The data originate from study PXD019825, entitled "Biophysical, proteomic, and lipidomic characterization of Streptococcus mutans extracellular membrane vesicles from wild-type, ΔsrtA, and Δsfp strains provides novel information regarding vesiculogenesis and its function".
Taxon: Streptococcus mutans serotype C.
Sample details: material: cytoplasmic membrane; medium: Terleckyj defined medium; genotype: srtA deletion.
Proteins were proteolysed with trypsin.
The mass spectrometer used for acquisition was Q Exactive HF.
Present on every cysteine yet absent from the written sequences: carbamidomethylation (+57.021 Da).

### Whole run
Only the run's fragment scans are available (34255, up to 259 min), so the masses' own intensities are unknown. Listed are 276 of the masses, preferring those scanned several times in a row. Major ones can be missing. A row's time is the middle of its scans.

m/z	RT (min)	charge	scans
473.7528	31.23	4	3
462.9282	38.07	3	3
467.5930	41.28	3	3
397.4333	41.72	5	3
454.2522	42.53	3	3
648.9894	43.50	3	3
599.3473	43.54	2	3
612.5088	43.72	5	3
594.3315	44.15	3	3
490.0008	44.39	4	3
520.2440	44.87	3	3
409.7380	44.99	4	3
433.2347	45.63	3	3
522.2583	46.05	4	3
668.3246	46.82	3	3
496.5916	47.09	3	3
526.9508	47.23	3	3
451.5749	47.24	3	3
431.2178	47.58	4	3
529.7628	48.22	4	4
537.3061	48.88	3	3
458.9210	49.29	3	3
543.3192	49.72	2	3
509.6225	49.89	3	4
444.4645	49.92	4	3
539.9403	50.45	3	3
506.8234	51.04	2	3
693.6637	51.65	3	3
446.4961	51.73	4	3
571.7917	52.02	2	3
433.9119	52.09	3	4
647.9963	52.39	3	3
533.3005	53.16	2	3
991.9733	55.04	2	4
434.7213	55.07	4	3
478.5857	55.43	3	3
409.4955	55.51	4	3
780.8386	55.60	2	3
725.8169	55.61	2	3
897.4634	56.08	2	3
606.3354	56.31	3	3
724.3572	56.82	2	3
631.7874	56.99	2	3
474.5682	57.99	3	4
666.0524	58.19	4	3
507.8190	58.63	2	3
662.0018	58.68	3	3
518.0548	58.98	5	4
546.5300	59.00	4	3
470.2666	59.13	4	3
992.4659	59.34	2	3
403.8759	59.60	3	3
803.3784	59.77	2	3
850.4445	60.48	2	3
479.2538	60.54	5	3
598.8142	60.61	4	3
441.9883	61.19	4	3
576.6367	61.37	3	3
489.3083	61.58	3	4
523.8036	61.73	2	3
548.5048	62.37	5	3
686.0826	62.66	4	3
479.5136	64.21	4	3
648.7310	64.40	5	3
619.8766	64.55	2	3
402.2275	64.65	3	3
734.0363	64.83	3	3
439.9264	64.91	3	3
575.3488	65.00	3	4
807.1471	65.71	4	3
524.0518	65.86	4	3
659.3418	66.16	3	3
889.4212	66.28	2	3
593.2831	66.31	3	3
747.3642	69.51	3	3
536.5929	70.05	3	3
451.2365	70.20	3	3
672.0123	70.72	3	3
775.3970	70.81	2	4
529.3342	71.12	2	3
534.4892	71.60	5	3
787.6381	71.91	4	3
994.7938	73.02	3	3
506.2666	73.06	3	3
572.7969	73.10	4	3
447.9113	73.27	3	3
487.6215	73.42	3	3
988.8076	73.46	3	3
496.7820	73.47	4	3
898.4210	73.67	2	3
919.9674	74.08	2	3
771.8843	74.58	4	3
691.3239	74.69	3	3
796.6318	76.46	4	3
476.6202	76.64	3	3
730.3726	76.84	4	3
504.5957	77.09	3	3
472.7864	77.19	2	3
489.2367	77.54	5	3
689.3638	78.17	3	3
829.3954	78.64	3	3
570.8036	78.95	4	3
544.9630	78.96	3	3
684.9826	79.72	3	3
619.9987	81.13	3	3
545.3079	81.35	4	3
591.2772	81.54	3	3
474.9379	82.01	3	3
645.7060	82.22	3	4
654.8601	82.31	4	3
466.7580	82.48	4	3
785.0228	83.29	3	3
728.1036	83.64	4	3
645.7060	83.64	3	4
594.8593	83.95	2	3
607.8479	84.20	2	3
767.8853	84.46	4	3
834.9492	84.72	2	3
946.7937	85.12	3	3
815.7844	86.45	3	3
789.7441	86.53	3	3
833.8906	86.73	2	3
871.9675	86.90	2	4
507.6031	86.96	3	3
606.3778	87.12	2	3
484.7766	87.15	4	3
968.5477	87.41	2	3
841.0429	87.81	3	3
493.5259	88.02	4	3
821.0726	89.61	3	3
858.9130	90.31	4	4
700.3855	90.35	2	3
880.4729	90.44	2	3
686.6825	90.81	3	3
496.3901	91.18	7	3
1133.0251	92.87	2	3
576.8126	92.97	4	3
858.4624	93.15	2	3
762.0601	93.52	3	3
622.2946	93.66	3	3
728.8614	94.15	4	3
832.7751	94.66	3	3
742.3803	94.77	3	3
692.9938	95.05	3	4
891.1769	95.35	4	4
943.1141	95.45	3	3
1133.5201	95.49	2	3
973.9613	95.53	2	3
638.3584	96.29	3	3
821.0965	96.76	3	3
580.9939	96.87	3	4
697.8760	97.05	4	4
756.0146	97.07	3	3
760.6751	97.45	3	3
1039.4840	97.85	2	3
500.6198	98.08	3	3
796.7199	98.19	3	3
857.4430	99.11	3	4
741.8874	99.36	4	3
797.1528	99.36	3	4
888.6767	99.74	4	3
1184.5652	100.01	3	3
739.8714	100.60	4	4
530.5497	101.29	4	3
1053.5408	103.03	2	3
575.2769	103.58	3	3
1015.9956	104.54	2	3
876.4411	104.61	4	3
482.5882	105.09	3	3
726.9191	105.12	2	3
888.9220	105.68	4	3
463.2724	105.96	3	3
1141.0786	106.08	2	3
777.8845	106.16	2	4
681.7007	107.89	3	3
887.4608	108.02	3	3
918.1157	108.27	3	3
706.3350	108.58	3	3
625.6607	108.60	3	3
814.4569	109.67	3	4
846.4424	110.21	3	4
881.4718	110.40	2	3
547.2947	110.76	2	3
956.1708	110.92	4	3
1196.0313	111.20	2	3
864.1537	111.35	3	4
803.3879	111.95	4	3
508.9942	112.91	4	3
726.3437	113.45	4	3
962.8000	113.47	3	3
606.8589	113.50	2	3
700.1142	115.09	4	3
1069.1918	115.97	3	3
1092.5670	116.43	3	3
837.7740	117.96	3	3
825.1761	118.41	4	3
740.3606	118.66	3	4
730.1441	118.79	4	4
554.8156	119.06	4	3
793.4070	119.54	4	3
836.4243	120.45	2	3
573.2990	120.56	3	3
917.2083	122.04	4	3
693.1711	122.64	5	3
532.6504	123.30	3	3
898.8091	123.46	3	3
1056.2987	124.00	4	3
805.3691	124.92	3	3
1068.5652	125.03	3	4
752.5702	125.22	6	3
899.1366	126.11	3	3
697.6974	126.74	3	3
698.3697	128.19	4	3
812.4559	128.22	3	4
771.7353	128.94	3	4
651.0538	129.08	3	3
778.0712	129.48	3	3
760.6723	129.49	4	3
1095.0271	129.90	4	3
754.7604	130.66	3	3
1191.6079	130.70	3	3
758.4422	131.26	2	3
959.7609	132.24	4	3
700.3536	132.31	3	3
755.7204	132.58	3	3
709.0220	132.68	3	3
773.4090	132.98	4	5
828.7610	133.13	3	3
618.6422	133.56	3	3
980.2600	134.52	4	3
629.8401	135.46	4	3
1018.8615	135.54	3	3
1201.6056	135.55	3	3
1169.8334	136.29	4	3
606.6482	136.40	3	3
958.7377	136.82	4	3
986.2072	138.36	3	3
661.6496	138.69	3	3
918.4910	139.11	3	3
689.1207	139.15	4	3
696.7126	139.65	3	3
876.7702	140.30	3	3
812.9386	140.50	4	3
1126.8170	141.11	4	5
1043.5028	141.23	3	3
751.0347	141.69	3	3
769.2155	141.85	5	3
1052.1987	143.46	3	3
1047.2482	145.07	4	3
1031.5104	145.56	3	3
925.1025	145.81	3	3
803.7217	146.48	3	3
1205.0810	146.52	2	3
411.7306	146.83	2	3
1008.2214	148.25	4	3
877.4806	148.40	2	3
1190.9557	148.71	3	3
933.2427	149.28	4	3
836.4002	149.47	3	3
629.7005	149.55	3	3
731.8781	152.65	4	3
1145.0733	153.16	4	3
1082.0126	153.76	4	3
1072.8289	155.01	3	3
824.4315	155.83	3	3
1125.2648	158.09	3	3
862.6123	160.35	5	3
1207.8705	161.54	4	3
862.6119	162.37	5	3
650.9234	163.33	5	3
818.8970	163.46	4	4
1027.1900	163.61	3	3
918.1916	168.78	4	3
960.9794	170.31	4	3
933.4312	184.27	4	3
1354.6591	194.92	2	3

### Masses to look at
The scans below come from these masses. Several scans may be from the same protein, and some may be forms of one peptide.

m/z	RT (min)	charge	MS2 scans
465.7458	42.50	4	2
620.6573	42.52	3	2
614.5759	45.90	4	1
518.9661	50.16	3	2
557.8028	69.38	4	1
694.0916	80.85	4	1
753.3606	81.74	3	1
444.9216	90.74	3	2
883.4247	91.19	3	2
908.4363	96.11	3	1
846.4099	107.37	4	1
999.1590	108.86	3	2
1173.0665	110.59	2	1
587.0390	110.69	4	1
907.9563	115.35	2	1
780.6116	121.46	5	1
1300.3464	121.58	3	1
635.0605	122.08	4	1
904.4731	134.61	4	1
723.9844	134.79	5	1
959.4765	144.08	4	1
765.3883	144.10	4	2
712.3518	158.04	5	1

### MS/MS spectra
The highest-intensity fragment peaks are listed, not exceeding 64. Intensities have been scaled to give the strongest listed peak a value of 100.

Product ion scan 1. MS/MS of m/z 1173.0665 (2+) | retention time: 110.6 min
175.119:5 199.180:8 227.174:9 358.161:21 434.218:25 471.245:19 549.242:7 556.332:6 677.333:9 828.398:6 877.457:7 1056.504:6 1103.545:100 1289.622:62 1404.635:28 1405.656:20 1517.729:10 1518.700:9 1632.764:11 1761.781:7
First choice: LLEDLEDLDWPESIKDMQR (almost certain)
Assignments: {"y1": 175.119, "y3": 434.218, "y4": 549.242, "y5": 677.333, "y7": 877.457, "y9": 1103.545, "y10": 1289.622, "y11": 1404.635, "y12": 1517.729, "y13": 1632.764, "y14": 1761.781, "b2": 227.174, "b4": 471.245, "b7": 828.398, "b9": 1056.504, "a2": 199.180, "internal LED": 358.161}

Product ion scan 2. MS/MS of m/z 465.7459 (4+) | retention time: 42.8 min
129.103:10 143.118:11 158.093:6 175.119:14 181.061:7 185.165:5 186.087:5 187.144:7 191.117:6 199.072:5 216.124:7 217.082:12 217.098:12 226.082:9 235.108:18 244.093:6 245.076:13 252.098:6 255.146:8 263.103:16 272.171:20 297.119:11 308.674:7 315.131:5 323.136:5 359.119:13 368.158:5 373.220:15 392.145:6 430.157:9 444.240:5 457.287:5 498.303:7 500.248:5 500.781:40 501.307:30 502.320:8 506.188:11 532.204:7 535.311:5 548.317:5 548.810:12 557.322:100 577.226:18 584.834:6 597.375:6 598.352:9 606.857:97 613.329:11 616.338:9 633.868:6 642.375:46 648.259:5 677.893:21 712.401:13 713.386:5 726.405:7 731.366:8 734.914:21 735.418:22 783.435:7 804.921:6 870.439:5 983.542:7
First choice: FDENAAVIIRDDKTPR (almost certain)
Assignments: {"y1": 175.119, "y2": 272.171, "y3": 373.220, "y5": 616.338, "y5^2+": 308.674, "y6": 731.366, "y7^2+": 444.240, "y8^2+": 500.781, "y9^2+": 557.322, "y10^2+": 606.857, "y11^2+": 642.375, "y12^2+": 677.893, "y13^2+": 734.914, "b2": 263.103, "b3": 392.145, "b4": 506.188, "b5": 577.226, "b6": 648.259, "y1-17": 158.093, "y2-17": 255.146, "y7-17": 870.439, "y9-18^2+": 548.317, "y9-17^2+": 548.810, "y13-17^2+": 726.405, "a2": 235.108, "internal NA": 186.087, "internal DE-28": 217.082, "internal EN-18": 226.082, "internal EN": 244.093, "internal DE": 245.076, "internal ENA-18": 297.119, "internal ENA": 315.131, "internal DEN": 359.119, "internal DENA": 430.157, "internal IIRD": 498.303, "internal IRDD": 500.248, "y13^2+ iso1": 735.418}

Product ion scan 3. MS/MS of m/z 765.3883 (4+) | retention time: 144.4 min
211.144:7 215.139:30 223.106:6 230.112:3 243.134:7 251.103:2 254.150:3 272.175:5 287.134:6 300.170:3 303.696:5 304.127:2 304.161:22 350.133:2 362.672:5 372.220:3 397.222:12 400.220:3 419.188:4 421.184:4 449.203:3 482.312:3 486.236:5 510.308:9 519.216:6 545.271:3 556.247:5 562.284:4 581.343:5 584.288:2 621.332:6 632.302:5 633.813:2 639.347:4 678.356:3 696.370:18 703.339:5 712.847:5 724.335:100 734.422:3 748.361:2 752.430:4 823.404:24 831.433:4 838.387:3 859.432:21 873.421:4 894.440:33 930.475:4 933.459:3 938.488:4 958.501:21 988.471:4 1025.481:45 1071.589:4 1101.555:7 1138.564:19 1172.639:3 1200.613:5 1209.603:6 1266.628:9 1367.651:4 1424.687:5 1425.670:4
First choice: EIPIWIADYVLASYGTGAIMAVPAHDER (almost certain)
Assignments: {"y2": 304.161, "y3": 419.188, "y4": 556.247, "y6": 724.335, "y6^2+": 362.672, "y7": 823.404, "y8": 894.440, "y9": 1025.481, "y10": 1138.564, "y11": 1209.603, "y12": 1266.628, "y12^2+": 633.813, "y13": 1367.651, "y14": 1424.687, "y14^2+": 712.847, "y17^2+": 873.421, "b2": 243.134, "b5": 639.347, "b6": 752.430, "b8": 938.488, "b9": 1101.555, "b10": 1200.613, "y2-17": 287.134, "b5-18": 621.332, "b6-18": 734.422, "a2": 215.139, "a10": 1172.639, "internal IP": 211.144, "internal SY-28": 223.106, "internal TGA": 230.112, "internal SY": 251.103, "internal IW-28": 272.175, "internal IW": 300.170, "internal ADY": 350.133, "internal PIW": 397.222, "internal PAHD": 421.184, "internal ADYV": 449.203, "internal WIAD": 486.236, "internal IPIW": 510.308, "internal PIWIA": 581.343, "internal PIWIAD": 696.370}

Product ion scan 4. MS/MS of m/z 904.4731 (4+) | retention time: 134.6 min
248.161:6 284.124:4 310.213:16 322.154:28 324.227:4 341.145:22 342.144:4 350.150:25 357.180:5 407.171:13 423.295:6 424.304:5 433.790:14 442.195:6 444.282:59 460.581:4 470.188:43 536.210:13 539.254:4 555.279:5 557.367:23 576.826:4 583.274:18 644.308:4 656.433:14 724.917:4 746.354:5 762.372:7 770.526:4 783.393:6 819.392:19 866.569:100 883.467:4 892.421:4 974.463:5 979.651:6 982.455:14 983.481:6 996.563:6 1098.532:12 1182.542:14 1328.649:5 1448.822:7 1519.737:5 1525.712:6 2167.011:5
First choice: YWGEPIPIIHWEDGTSTALPENELPLVLPVTK (highly likely)
Assignments: {"y2": 248.161, "y4": 444.282, "y5": 557.367, "y6": 656.433, "y8": 866.569, "y8^2+": 433.790, "y9": 979.651, "y13": 1448.822, "y13^2+": 724.917, "b2": 350.150, "b3": 407.171, "b4": 536.210, "b6": 746.354, "b19": 2167.011, "a2": 322.154, "internal GEP": 284.124, "internal PLV": 310.213, "internal IPI": 324.227, "internal PEN": 341.145, "internal LPLV": 423.295, "internal PENE": 470.188, "internal PENEL": 583.274}

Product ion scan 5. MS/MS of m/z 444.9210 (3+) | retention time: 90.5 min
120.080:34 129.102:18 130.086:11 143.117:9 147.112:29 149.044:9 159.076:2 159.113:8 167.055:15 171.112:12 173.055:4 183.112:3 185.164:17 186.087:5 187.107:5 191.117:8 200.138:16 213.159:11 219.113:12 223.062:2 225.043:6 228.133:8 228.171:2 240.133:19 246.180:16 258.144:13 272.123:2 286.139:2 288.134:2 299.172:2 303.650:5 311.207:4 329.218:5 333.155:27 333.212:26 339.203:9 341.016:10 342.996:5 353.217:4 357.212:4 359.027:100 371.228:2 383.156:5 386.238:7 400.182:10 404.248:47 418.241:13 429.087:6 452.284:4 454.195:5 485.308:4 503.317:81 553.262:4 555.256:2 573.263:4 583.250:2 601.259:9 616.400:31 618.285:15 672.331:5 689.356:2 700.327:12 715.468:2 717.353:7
First choice: FANIGDVIVASVK (almost certain)
Assignments: {"y1": 147.112, "y2": 246.180, "y3": 333.212, "y4": 404.248, "y5": 503.317, "y6": 616.400, "y7": 715.468, "b2": 219.113, "b3": 333.155, "b6": 618.285, "b7": 717.353, "y1-18": 129.102, "y1-17": 130.086, "y2-18": 228.171, "y4-18": 386.238, "y5-18": 485.308, "b6-17": 601.259, "b7-17": 700.327, "a2": 191.117, "a7": 689.356, "internal IG-28": 143.117, "internal AS": 159.076, "internal SV-28": 159.113, "internal IG": 171.112, "internal GD": 173.055, "internal VI-28": 185.164, "internal AN": 186.087, "internal SV": 187.107, "internal NI-28": 200.138, "internal VI": 213.159, "internal NI": 228.133, "internal VAS-18": 240.133, "internal VAS": 258.144, "internal GDV": 272.123, "internal IGD": 286.139, "internal ANI": 299.172, "internal VASV": 357.212, "internal IVAS": 371.228, "internal NIGD": 400.182, "immonium F": 120.080}

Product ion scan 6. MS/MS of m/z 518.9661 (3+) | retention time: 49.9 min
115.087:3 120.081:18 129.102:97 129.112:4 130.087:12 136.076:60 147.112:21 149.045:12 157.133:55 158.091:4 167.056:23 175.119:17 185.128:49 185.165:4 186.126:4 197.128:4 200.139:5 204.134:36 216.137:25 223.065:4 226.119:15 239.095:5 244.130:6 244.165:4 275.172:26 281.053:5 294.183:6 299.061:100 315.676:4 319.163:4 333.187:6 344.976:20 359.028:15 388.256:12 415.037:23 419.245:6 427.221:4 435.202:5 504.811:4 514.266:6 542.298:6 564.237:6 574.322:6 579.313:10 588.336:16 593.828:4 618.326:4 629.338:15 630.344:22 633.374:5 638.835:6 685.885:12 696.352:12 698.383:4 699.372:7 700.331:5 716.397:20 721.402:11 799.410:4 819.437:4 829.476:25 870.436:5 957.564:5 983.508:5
First choice: IALANDKIQAEIAGK (almost certain)
Assignments: {"y1": 147.112, "y2": 204.134, "y3": 275.172, "y4": 388.256, "y6": 588.336, "y7": 716.397, "y8": 829.476, "y9": 957.564, "y11^2+": 593.828, "y12^2+": 629.338, "y13^2+": 685.885, "y14^2+": 721.402, "b2": 185.128, "y1-18": 129.102, "y1-17": 130.087, "y7-18": 698.383, "y7-17": 699.372, "a2": 157.133}

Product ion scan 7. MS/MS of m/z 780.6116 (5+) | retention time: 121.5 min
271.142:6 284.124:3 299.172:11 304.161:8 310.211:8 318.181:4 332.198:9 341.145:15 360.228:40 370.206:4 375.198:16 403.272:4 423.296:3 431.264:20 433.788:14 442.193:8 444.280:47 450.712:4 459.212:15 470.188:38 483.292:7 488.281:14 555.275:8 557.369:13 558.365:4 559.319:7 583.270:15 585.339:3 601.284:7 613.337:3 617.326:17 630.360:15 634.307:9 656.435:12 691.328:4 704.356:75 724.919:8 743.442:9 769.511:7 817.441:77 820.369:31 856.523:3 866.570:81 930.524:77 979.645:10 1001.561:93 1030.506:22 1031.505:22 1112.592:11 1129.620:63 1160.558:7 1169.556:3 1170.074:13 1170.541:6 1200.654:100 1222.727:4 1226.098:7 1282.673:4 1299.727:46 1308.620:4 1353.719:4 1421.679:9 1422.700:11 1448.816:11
Against scan 4, this peptide measures about 284.16 Da heavier. Shared peaks include scan 4's y4, y5, y6, y8, y8^2+, y9, y13 and y13^2+. Shifted by that mass: that scan's b2 to 634.307 (b4 here), b3 to 691.328 (b5 here), b4 to 820.369 (b6 here), b6 to 1030.506 (b8 here).
First choice: QRYWGEPIPIIHWEDGTSTALPENELPLVLPVTK (highly likely)
Assignments: {"y4": 444.280, "y5": 557.369, "y6": 656.435, "y7": 769.511, "y8": 866.570, "y8^2+": 433.788, "y9": 979.645, "y11": 1222.727, "y13": 1448.816, "y13^2+": 724.919, "b4": 634.307, "b5": 691.328, "b6": 820.369, "b7^2+": 459.212, "b8": 1030.506, "b11": 1353.719, "b20^2+": 1169.556, "b21^2+": 1226.098, "b9-18^2+": 555.275, "b17-17^2+": 1031.505, "b20-18^2+": 1160.558, "internal GEP": 284.124, "internal PLV": 310.211, "internal PEN": 341.145, "internal LPLV": 423.296, "internal PENE": 470.188, "internal PENEL": 583.270}
Looks chimeric with: FLVAQALLSELAER [z=2] - y2 304.161, b3 360.228, y3 375.198, b4 431.264, y4 488.281, b5 559.319, y5 617.326, b6 630.360, y6 704.356, b7 743.442, y7 817.441, b8 856.523, y8 930.524, y9 1001.561, y10 1129.620, y11 1200.654, y12 1299.727

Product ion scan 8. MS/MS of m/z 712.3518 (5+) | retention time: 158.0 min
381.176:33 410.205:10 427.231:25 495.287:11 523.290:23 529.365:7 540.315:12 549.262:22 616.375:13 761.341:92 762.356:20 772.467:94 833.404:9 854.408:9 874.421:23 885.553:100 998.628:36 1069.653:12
First choice: GLAYEAEVPVNWVEELGTAIANEEVLPDGTSER (about even)
Assignments: {"y5": 549.262, "y7": 761.341, "y7^2+": 381.176, "y8": 874.421, "b8": 833.404}
Looks chimeric with: LGANAILGVSIAVAR [z=2] - b5 427.231, b6 540.315, y6 616.375, y8 772.467, y9 885.553, y10 998.628

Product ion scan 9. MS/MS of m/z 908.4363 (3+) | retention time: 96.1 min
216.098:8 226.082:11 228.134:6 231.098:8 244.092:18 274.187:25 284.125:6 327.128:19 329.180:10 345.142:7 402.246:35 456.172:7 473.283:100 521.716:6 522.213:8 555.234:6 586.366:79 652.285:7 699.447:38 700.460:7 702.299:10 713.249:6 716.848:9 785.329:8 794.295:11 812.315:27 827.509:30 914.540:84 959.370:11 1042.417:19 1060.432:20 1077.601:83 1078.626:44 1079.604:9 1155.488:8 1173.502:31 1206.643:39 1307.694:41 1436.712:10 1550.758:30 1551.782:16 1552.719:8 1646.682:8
First choice: CPHCGTVFTINETEYSQLLAQVR (almost certain)
Assignments: {"y2": 274.187, "y3": 402.246, "y4": 473.283, "y5": 586.366, "y6": 699.447, "y7": 827.509, "y8": 914.540, "y9": 1077.601, "y10": 1206.643, "y11": 1307.694, "y13": 1550.758, "b6": 713.249, "b7": 812.315, "b8": 959.370, "b9": 1060.432, "b10": 1173.502, "b14": 1646.682, "b7-18": 794.295, "b9-18": 1042.417, "b9-18^2+": 521.716, "b10-18": 1155.488, "internal SQ": 216.098, "internal NE-18": 226.082, "internal IN": 228.134, "internal ET": 231.098, "internal NE": 244.092, "internal NET-18": 327.128, "internal TIN": 329.180, "internal NET": 345.142, "internal PHCGTV": 652.285, "b9-18^2+ iso1": 522.213}

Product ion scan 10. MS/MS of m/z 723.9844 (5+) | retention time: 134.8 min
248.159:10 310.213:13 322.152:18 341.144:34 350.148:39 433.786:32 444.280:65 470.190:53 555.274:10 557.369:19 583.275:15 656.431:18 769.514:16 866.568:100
First choice: YWGEPIPIIHWEDGTSTALPENELPLVLPVTK via the M+1 peak (about even)
Assignments: {"y2": 248.159, "y4": 444.280, "y5": 557.369, "y6": 656.431, "y7": 769.514, "y8": 866.568, "y8^2+": 433.786, "b2": 350.148, "a2": 322.152, "internal PLV": 310.213, "internal PEN": 341.144}

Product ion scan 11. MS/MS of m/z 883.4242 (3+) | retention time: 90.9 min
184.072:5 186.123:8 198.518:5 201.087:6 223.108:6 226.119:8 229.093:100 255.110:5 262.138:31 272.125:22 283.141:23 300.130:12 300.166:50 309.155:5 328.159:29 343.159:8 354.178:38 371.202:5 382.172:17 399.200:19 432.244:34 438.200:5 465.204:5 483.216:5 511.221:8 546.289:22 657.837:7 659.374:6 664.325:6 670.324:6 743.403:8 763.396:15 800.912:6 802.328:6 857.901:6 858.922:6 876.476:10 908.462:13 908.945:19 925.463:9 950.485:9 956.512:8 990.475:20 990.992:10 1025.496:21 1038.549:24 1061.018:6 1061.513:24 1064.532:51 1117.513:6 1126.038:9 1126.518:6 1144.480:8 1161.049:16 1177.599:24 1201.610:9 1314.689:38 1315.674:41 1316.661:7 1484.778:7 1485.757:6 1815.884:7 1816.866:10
First choice: GGNVAEAAYTDDGLHINSGFLNGLDK (almost certain)
Assignments: {"y2": 262.138, "y4": 432.244, "y5": 546.289, "y6": 659.374, "y9": 950.485, "y10": 1064.532, "y11": 1177.599, "y12": 1314.689, "y12^2+": 657.837, "y14": 1484.778, "y17": 1815.884, "y17^2+": 908.462, "y19^2+": 1025.496, "y20^2+": 1061.018, "y22^2+": 1161.049, "b3": 229.093, "b4": 328.159, "b5": 399.200, "b8": 670.324, "b5-17": 382.172, "b6-17": 511.221, "a4": 300.166, "a5": 371.202, "internal AE": 201.087, "internal AEA": 272.125, "internal AEAA": 343.159}

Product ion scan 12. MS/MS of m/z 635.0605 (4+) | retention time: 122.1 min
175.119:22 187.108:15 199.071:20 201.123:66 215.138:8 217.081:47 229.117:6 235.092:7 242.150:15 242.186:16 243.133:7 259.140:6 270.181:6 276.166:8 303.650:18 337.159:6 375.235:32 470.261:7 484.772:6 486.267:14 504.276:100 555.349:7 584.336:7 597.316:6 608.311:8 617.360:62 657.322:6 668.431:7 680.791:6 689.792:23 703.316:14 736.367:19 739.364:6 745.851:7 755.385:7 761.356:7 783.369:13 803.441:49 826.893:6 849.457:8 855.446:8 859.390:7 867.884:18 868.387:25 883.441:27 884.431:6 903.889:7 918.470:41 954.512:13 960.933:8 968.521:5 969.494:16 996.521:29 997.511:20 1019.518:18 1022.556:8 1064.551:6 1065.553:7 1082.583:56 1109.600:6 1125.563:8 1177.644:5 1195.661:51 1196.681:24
First choice: DIKPSGTGESPLANLTDWLEVTR with a calcium ion in place of two protons (+37.947 Da) (unlocalised) (about even)
Assignments: {"y1": 175.119, "y2": 276.166, "y3": 375.235, "y4": 504.276, "y5": 617.360, "y6": 803.441, "y7": 918.470, "y8": 1019.518, "b2": 229.117, "b14^2+": 703.316, "b18^2+": 960.933, "y2-17": 259.140, "y4-18": 486.267, "b8-17": 739.364, "a2": 201.123, "internal TD-18": 199.071, "internal LT": 215.138, "internal TD": 217.081, "internal IK": 242.186, "internal LE": 243.133}

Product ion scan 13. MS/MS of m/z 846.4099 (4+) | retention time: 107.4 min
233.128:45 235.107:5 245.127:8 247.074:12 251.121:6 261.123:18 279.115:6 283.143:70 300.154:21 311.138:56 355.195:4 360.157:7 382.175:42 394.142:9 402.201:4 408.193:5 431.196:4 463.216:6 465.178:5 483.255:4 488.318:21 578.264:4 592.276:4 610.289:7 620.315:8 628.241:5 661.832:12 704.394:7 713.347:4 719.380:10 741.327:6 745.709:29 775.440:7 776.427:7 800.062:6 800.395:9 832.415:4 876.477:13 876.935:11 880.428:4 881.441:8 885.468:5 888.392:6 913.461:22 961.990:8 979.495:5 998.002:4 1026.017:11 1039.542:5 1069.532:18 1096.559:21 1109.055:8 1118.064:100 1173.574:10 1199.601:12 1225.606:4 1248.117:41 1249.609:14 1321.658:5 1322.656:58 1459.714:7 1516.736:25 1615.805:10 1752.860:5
First choice: FYALDMFPYPSGAGLHVGHPEGYTATDILSR (almost certain)
Assignments: {"y4": 488.318, "y6": 704.394, "y8": 876.477, "y9": 1039.542, "y10": 1096.559, "y11": 1225.606, "y12": 1322.656, "y12^2+": 661.832, "y13": 1459.714, "y14": 1516.736, "y15": 1615.805, "y16": 1752.860, "y16^2+": 876.935, "y18^2+": 961.990, "y20^2+": 1026.017, "y21^2+": 1069.532, "y22^2+": 1118.064, "y22^3+": 745.709, "y23^2+": 1199.601, "y23^3+": 800.062, "y24^2+": 1248.117, "y24^3+": 832.415, "y25^2+": 1321.658, "y25^3+": 881.441, "b2": 311.138, "b3": 382.175, "b5": 610.289, "b6": 741.327, "b7": 888.392, "y2-17": 245.127, "y22-18^2+": 1109.055, "b5-18": 592.276, "a2": 283.143, "internal PY-28": 233.128, "internal YA": 235.107, "internal DM": 247.074, "internal MF-28": 251.121, "internal PY": 261.123, "internal MF": 279.115, "internal ALD": 300.154, "internal LDM": 360.157, "internal DMF": 394.142, "internal FPY": 408.193, "internal ALDM": 431.196, "internal YALD": 463.216, "internal PSGAGL": 483.255, "y23^3+ iso1": 800.395}

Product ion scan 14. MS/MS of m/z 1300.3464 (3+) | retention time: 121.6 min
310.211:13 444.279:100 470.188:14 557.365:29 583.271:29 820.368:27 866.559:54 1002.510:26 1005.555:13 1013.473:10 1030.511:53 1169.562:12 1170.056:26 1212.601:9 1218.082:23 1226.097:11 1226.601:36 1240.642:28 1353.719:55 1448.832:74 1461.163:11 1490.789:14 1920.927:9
The same neutral mass as scan 7, at another charge and at about the same time. Shared peaks include that scan's b8, b11, b20^2+, b21^2+, y4, y5, y8 and y13.
First choice: QRYWGEPIPIIHWEDGTSTALPENELPLVLPVTK (highly likely)
Assignments: {"y4": 444.279, "y5": 557.365, "y8": 866.559, "y13": 1448.832, "b6": 820.368, "b8": 1030.511, "b10": 1240.642, "b11": 1353.719, "b12": 1490.789, "b15": 1920.927, "b20^2+": 1169.562, "b21^2+": 1226.097, "b8-17": 1013.473, "a8": 1002.510, "internal PLV": 310.211, "internal PENE": 470.188, "internal PENEL": 583.271, "b20^2+ iso1": 1170.056}

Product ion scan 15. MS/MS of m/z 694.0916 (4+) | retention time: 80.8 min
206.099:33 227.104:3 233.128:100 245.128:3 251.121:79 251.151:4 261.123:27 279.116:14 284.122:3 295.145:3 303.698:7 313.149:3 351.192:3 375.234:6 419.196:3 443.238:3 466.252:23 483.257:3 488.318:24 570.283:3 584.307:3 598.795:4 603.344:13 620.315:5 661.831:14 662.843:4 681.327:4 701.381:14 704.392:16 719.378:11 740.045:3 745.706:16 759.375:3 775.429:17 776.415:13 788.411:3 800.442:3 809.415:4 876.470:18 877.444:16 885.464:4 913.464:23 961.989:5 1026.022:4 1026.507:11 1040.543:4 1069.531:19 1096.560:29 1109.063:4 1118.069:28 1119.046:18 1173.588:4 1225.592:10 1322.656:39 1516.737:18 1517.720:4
Relative to scan 13, this peptide measures about 609.27 Da lighter. The peaks in common include that scan's y12, y12^2+, y14, y18^2+, y20^2+, y21^2+, y22^2+ and y22^3+. Shifted by that mass: scan 13's b7 to 279.116 (b2 here).
First choice: MFPYPSGAGLHVGHPEGYTATDILSR (almost certain)
Assignments: {"y3": 375.234, "y4": 488.318, "y5": 603.344, "y6": 704.392, "y7": 775.429, "y8": 876.470, "y10": 1096.560, "y11": 1225.592, "y12": 1322.656, "y12^2+": 661.831, "y14": 1516.737, "y18^2+": 961.989, "y20^2+": 1026.022, "y21^2+": 1069.531, "y22^2+": 1118.069, "y22^3+": 745.706, "b2": 279.116, "y22-18^2+": 1109.063, "a2": 251.121, "internal PE": 227.104, "internal PY-28": 233.128, "internal FP": 245.128, "internal LH": 251.151, "internal PY": 261.123, "internal PEG": 284.122, "internal PSGA": 313.149, "internal PSGAGL": 483.257}

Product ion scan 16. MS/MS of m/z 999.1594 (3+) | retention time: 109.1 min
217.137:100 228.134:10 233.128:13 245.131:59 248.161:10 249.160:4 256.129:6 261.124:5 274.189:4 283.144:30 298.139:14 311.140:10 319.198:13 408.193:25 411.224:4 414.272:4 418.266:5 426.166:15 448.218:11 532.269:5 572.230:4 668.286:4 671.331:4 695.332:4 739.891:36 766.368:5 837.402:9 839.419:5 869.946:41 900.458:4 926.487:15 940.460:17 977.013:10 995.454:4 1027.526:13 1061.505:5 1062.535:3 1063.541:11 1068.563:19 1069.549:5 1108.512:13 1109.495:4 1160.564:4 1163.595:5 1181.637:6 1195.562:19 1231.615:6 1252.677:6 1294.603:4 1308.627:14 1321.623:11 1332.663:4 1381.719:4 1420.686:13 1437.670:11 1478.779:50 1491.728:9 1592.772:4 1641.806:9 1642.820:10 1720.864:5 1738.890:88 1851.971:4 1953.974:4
First choice: MIYFDNSATTLPYPEAIKTYEEVATK (almost certain)
Assignments: {"y2": 248.161, "y3": 319.198, "y4": 418.266, "y7": 839.419, "y8": 940.460, "y9": 1068.563, "y10": 1181.637, "y11": 1252.677, "y12": 1381.719, "y13": 1478.779, "y13^2+": 739.891, "y15": 1738.890, "y15^2+": 869.946, "y16": 1851.971, "y16^2+": 926.487, "y17^2+": 977.013, "y18^2+": 1027.526, "y21^2+": 1163.595, "b2": 245.131, "b3": 408.193, "b20^2+": 1160.564, "y15-18": 1720.864, "a2": 217.137, "internal PY-28": 233.128, "internal PY": 261.124, "internal YF-28": 283.144, "internal PEA": 298.139, "internal YF": 311.140, "internal PEAI": 411.224, "internal AIKT": 414.272, "internal YFD": 426.166}

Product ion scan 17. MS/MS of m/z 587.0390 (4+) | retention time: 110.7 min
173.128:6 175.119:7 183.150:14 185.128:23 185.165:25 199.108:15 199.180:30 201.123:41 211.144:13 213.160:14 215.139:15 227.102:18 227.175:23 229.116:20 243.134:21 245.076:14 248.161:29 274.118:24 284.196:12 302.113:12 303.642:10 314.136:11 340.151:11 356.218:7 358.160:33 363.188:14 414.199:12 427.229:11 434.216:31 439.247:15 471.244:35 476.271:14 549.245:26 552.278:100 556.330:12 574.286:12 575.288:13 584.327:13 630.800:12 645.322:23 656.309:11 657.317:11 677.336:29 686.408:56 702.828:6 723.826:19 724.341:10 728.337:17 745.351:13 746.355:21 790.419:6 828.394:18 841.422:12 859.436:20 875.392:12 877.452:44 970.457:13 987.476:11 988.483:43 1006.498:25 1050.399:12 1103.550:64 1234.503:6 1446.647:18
The same neutral mass as scan 1, at another charge and at about the same time. The peaks in common include scan 1's b4, b7, y1, y3, y4, y5, y7 and y9.
First choice: LLEDLEDLDWPESIKDMQR (almost certain)
Assignments: {"y1": 175.119, "y3": 434.216, "y4": 549.245, "y5": 677.336, "y6": 790.419, "y7": 877.452, "y8": 1006.498, "y9": 1103.550, "y9^2+": 552.278, "y10^2+": 645.322, "y11^2+": 702.828, "b2": 227.175, "b3": 356.218, "b4": 471.244, "b5": 584.327, "b7": 828.394, "y7-18": 859.436, "y8-18": 988.483, "a2": 199.180, "a5": 556.330, "internal SI-28": 173.128, "internal PE-28": 199.108, "internal SI": 201.123, "internal LE-28": 215.139, "internal PE": 227.102, "internal DL": 229.116, "internal LE": 243.134, "internal ED": 245.076, "internal DW-28": 274.118, "internal DW": 302.113, "internal PES": 314.136, "internal LED-18": 340.151, "internal LED": 358.160}

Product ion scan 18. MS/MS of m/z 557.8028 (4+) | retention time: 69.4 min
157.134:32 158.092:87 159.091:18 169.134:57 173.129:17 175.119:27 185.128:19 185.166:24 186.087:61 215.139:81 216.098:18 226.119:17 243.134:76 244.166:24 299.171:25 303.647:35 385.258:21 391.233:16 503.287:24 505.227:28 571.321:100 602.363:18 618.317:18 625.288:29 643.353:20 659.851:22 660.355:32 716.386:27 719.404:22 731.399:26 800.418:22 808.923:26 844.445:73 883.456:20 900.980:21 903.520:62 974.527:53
First choice: NALELANALSEKDKEVQSLR (almost certain)
Assignments: {"y1": 175.119, "y4": 503.287, "y5": 602.363, "y6": 731.399, "y8": 974.527, "y11^2+": 659.851, "y12^2+": 716.386, "y14^2+": 808.923, "y15^2+": 844.445, "y16^2+": 900.980, "b2": 186.087, "b3": 299.171, "y14-17^2+": 800.418, "a2": 158.092, "y11^2+ iso1": 660.355}

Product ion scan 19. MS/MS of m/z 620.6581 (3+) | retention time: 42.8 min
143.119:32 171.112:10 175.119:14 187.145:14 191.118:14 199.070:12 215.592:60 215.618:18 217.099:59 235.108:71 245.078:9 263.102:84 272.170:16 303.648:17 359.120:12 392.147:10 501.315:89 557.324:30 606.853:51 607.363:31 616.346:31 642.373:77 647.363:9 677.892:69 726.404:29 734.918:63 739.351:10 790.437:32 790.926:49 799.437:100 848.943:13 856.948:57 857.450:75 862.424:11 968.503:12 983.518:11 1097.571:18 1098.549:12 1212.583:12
Same neutral mass as scan 2, at another charge and at about the same time. The peaks in common include that scan's y1, y2, y5, y9^2+, y10^2+, y11^2+, y12^2+ and y13^2+.
First choice: FDENAAVIIRDDKTPR (almost certain)
Assignments: {"y1": 175.119, "y2": 272.170, "y4": 501.315, "y5": 616.346, "y9^2+": 557.324, "y10^2+": 606.853, "y11^2+": 642.373, "y12^2+": 677.892, "y13^2+": 734.918, "y14^2+": 799.437, "y15^2+": 856.948, "b2": 263.102, "b3": 392.147, "y8-17": 983.518, "y13-17^2+": 726.404, "y14-18^2+": 790.437, "y14-17^2+": 790.926, "a2": 235.108, "internal AV-28": 143.119, "internal AV": 171.112, "internal DE": 245.078, "internal DEN": 359.120, "y15^2+ iso1": 857.450}

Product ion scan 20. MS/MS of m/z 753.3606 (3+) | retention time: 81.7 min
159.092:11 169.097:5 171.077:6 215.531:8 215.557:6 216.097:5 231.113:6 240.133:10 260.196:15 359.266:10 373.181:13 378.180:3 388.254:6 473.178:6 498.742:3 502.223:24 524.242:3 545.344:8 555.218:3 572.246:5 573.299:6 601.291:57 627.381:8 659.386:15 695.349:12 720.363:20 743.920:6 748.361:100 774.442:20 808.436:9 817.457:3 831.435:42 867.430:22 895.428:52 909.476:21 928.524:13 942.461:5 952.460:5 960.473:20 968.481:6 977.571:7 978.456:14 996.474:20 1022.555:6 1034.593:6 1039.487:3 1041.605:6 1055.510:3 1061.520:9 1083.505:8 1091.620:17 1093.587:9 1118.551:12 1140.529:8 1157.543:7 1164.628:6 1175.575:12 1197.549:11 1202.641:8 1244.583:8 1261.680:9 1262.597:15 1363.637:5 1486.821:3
First choice: RTDEVFFTSGGTEGDNWVIK (almost certain)
Assignments: {"y2": 260.196, "y3": 359.266, "y4": 545.344, "y5": 659.386, "y7": 831.435, "y8": 960.473, "y9": 1061.520, "y10": 1118.551, "y11": 1175.575, "y12": 1262.597, "y13": 1363.637, "b3": 373.181, "b4": 502.223, "b5": 601.291, "b6": 748.361, "b7": 895.428, "b8": 996.474, "b8^2+": 498.742, "b9": 1083.505, "b10": 1140.529, "b11": 1197.549, "y8-18": 942.461, "y11-18": 1157.543, "y12-18": 1244.583, "b8-18": 978.456, "a5": 573.299, "a6": 720.363, "a7": 867.430, "a8": 968.481, "a9": 1055.510, "internal GGT": 216.097, "internal GDNW": 473.178, "immonium W": 159.092}
Looks chimeric with: KINSAIFPGLQGGPLEHIVAAK [z=3] - y4 388.254, b6 627.381, b9 928.524, y9 977.571, y10 1034.593, b10 1041.605, y11 1091.620

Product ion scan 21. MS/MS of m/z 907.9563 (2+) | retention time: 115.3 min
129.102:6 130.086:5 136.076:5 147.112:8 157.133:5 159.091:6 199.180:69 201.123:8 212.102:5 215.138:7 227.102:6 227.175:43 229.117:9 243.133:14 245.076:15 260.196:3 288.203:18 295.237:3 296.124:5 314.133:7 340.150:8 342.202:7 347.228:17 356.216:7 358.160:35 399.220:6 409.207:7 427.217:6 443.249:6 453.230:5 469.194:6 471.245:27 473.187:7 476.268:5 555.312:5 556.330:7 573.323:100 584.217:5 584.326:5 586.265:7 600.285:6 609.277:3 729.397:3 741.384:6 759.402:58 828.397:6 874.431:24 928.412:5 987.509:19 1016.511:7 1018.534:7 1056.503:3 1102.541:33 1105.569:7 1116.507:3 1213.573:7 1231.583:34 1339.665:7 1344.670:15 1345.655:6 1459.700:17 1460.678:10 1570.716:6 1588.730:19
Compared with scan 1, this peptide measures about 530.22 Da lighter. Recurring here: scan 1's b2, b4, b7 and b9. Moved by the same mass: scan 1's y5 to 147.112 (y1 here), y7 to 347.228 (y3 here), y9 to 573.323 (y5 here), y10 to 759.402 (y6 here), y11 to 874.431 (y7 here).
First choice: LLEDLEDLDWPESIK (almost certain)
Assignments: {"y1": 147.112, "y2": 260.196, "y3": 347.228, "y4": 476.268, "y5": 573.323, "y6": 759.402, "y7": 874.431, "y8": 987.509, "y9": 1102.541, "y10": 1231.583, "y11": 1344.670, "y12": 1459.700, "y13": 1588.730, "b2": 227.175, "b3": 356.216, "b4": 471.245, "b5": 584.326, "b7": 828.397, "b9": 1056.503, "y1-18": 129.102, "y1-17": 130.086, "y5-18": 555.312, "y6-18": 741.384, "y10-18": 1213.573, "y13-18": 1570.716, "b4-18": 453.230, "a2": 199.180, "a4": 443.249, "a5": 556.330, "internal SI": 201.123, "internal LE-28": 215.138, "internal PE": 227.102, "internal DL": 229.117, "internal LE": 243.133, "internal ED": 245.076, "internal PES-18": 296.124, "internal PES": 314.133, "internal LED-18": 340.150, "internal LED": 358.160, "internal PESI": 427.217, "internal DLED": 473.187, "immonium W": 159.091}

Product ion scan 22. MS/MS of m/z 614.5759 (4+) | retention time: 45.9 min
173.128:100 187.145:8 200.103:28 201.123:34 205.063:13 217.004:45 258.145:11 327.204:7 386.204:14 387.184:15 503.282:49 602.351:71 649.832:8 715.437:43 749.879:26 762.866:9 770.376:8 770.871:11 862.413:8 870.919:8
First choice: TVAQIEKERDEAQNQLVVQEK (highly likely)
Assignments: {"y4": 503.282, "y5": 602.351, "y6": 715.437, "b2": 201.123, "b13^2+": 749.879, "y2-18": 258.145, "y3-18": 386.204, "y3-17": 387.184, "b15-17^2+": 862.413, "a2": 173.128, "internal AQ": 200.103, "internal VVQ": 327.204}

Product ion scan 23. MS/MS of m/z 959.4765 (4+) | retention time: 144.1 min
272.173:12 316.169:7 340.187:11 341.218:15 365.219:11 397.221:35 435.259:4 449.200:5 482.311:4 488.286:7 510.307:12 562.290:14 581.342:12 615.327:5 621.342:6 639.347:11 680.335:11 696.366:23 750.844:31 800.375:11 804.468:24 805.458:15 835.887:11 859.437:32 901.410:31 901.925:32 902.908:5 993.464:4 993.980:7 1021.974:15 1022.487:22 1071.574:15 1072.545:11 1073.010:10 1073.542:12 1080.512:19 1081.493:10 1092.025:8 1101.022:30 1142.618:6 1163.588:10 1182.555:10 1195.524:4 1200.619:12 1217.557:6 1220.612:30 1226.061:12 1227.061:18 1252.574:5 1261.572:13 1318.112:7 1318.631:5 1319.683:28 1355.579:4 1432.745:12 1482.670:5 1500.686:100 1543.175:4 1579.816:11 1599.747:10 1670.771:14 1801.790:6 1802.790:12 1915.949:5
Against scan 3, this peptide measures about 776.35 Da heavier. Recurring here: scan 3's b5 and b10. Shifted by that mass, divided by the ion's charge: scan 3's y2 to 1080.512 (y8 here), y3 to 1195.524 (y9 here), y6 to 1500.686 (y12 here), y6^2+ to 750.844 (y12^2+ here), y7 to 1599.747 (y13 here).
First choice: EIPIWIADYVLASYGTGAIMAVPAHDERDWEFAK (almost certain)
Assignments: {"y3": 365.219, "y5": 680.335, "y8": 1080.512, "y9": 1195.524, "y12": 1500.686, "y12^2+": 750.844, "y13": 1599.747, "y13^2+": 800.375, "y14": 1670.771, "y14^2+": 835.887, "y15": 1801.790, "y15^2+": 901.410, "y17^2+": 993.464, "y18^2+": 1021.974, "y20^2+": 1101.022, "y21^2+": 1182.555, "y22^2+": 1226.061, "y23^2+": 1261.572, "y24^2+": 1318.112, "b3": 340.187, "b5": 639.347, "b10": 1200.619, "y12-18": 1482.670, "y20-18^2+": 1092.025, "y22-17^2+": 1217.557, "y23-18^2+": 1252.574, "b4-18": 435.259, "b5-18": 621.342, "b7-18": 805.458, "internal AIM": 316.169, "internal PIW": 397.221, "internal ADYV": 449.200, "internal IPIW": 510.307, "internal PIWIA": 581.342, "internal PIWIAD": 696.366, "y15 iso1": 1802.790}

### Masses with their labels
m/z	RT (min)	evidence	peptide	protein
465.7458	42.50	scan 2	FDENAAVIIRDDKTPR	rplN
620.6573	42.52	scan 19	FDENAAVIIRDDKTPR	rplN
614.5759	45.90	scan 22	TVAQIEKERDEAQNQLVVQEK	Serine/threonine-protein kinase MRCK beta (Q8DU01)
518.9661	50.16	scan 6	IALANDKIQAEIAGK	a variant or close relative of leuS
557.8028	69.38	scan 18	NALELANALSEKDKEVQSLR	Serine/threonine-protein kinase MRCK beta (Q8DU01)
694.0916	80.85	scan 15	MFPYPSGAGLHVGHPEGYTATDILSR	leuS
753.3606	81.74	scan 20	RTDEVFFTSGGTEGDNWVIK	Aminotransferase (Q8DUR2)
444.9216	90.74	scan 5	FANIGDVIVASVK	rplN
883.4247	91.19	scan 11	GGNVAEAAYTDDGLHINSGFLNGLDK	leuS
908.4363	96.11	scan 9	CPHCGTVFTINETEYSQLLAQVR	Serine/threonine-protein kinase MRCK beta (Q8DU01)
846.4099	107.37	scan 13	FYALDMFPYPSGAGLHVGHPEGYTATDILSR	leuS
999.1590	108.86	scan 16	MIYFDNSATTLPYPEAIKTYEEVATK	Aminotransferase (Q8DUR2)
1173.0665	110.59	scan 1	LLEDLEDLDWPESIKDMQR	leuS
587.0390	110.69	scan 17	LLEDLEDLDWPESIKDMQR	leuS
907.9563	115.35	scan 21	LLEDLEDLDWPESIK	leuS
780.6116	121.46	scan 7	QRYWGEPIPIIHWEDGTSTALPENELPLVLPVTK	leuS
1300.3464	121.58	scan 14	QRYWGEPIPIIHWEDGTSTALPENELPLVLPVTK	leuS
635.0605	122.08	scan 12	DIKPSGTGESPLANLTDWLEVTR + a calcium ion in place of two protons (+37.947 Da) (site open) (only a guess)	leuS, if the peptide is right
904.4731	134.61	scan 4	YWGEPIPIIHWEDGTSTALPENELPLVLPVTK	leuS
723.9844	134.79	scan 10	YWGEPIPIIHWEDGTSTALPENELPLVLPVTK via the M+1 peak (uncertain)	leuS, if the peptide is right
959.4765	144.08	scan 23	EIPIWIADYVLASYGTGAIMAVPAHDERDWEFAK	leuS
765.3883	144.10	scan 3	EIPIWIADYVLASYGTGAIMAVPAHDER	leuS
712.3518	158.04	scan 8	GLAYEAEVPVNWVEELGTAIANEEVLPDGTSER (uncertain)	leuS, if the peptide is right

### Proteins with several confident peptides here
- Scans 1, 3, 4, 6, 7, 11, 13, 14, 15, 17, 21 and 23: 10 peptides of Leucine--tRNA ligase (leuS, Q8DS85) or of its close relatives. Scans 8, 10 and 12 may belong here too.
- Scans 2, 5 and 19: 2 peptides of Large ribosomal subunit protein uL14 (rplN, Q8DS23). These scans cover residues 32-44 and 79-94 of its 122 residues.
- Scans 9, 18 and 22: 3 peptides of Serine/threonine-protein kinase MRCK beta (SMU_1158c, Q8DU01). These scans cover residues 6-28, 80-99 and 116-136 of its 418 residues.
- Scans 16 and 20: 2 peptides of Aminotransferase (SMU_841, Q8DUR2). These scans cover residues 1-26 and 59-78 of its 380 residues.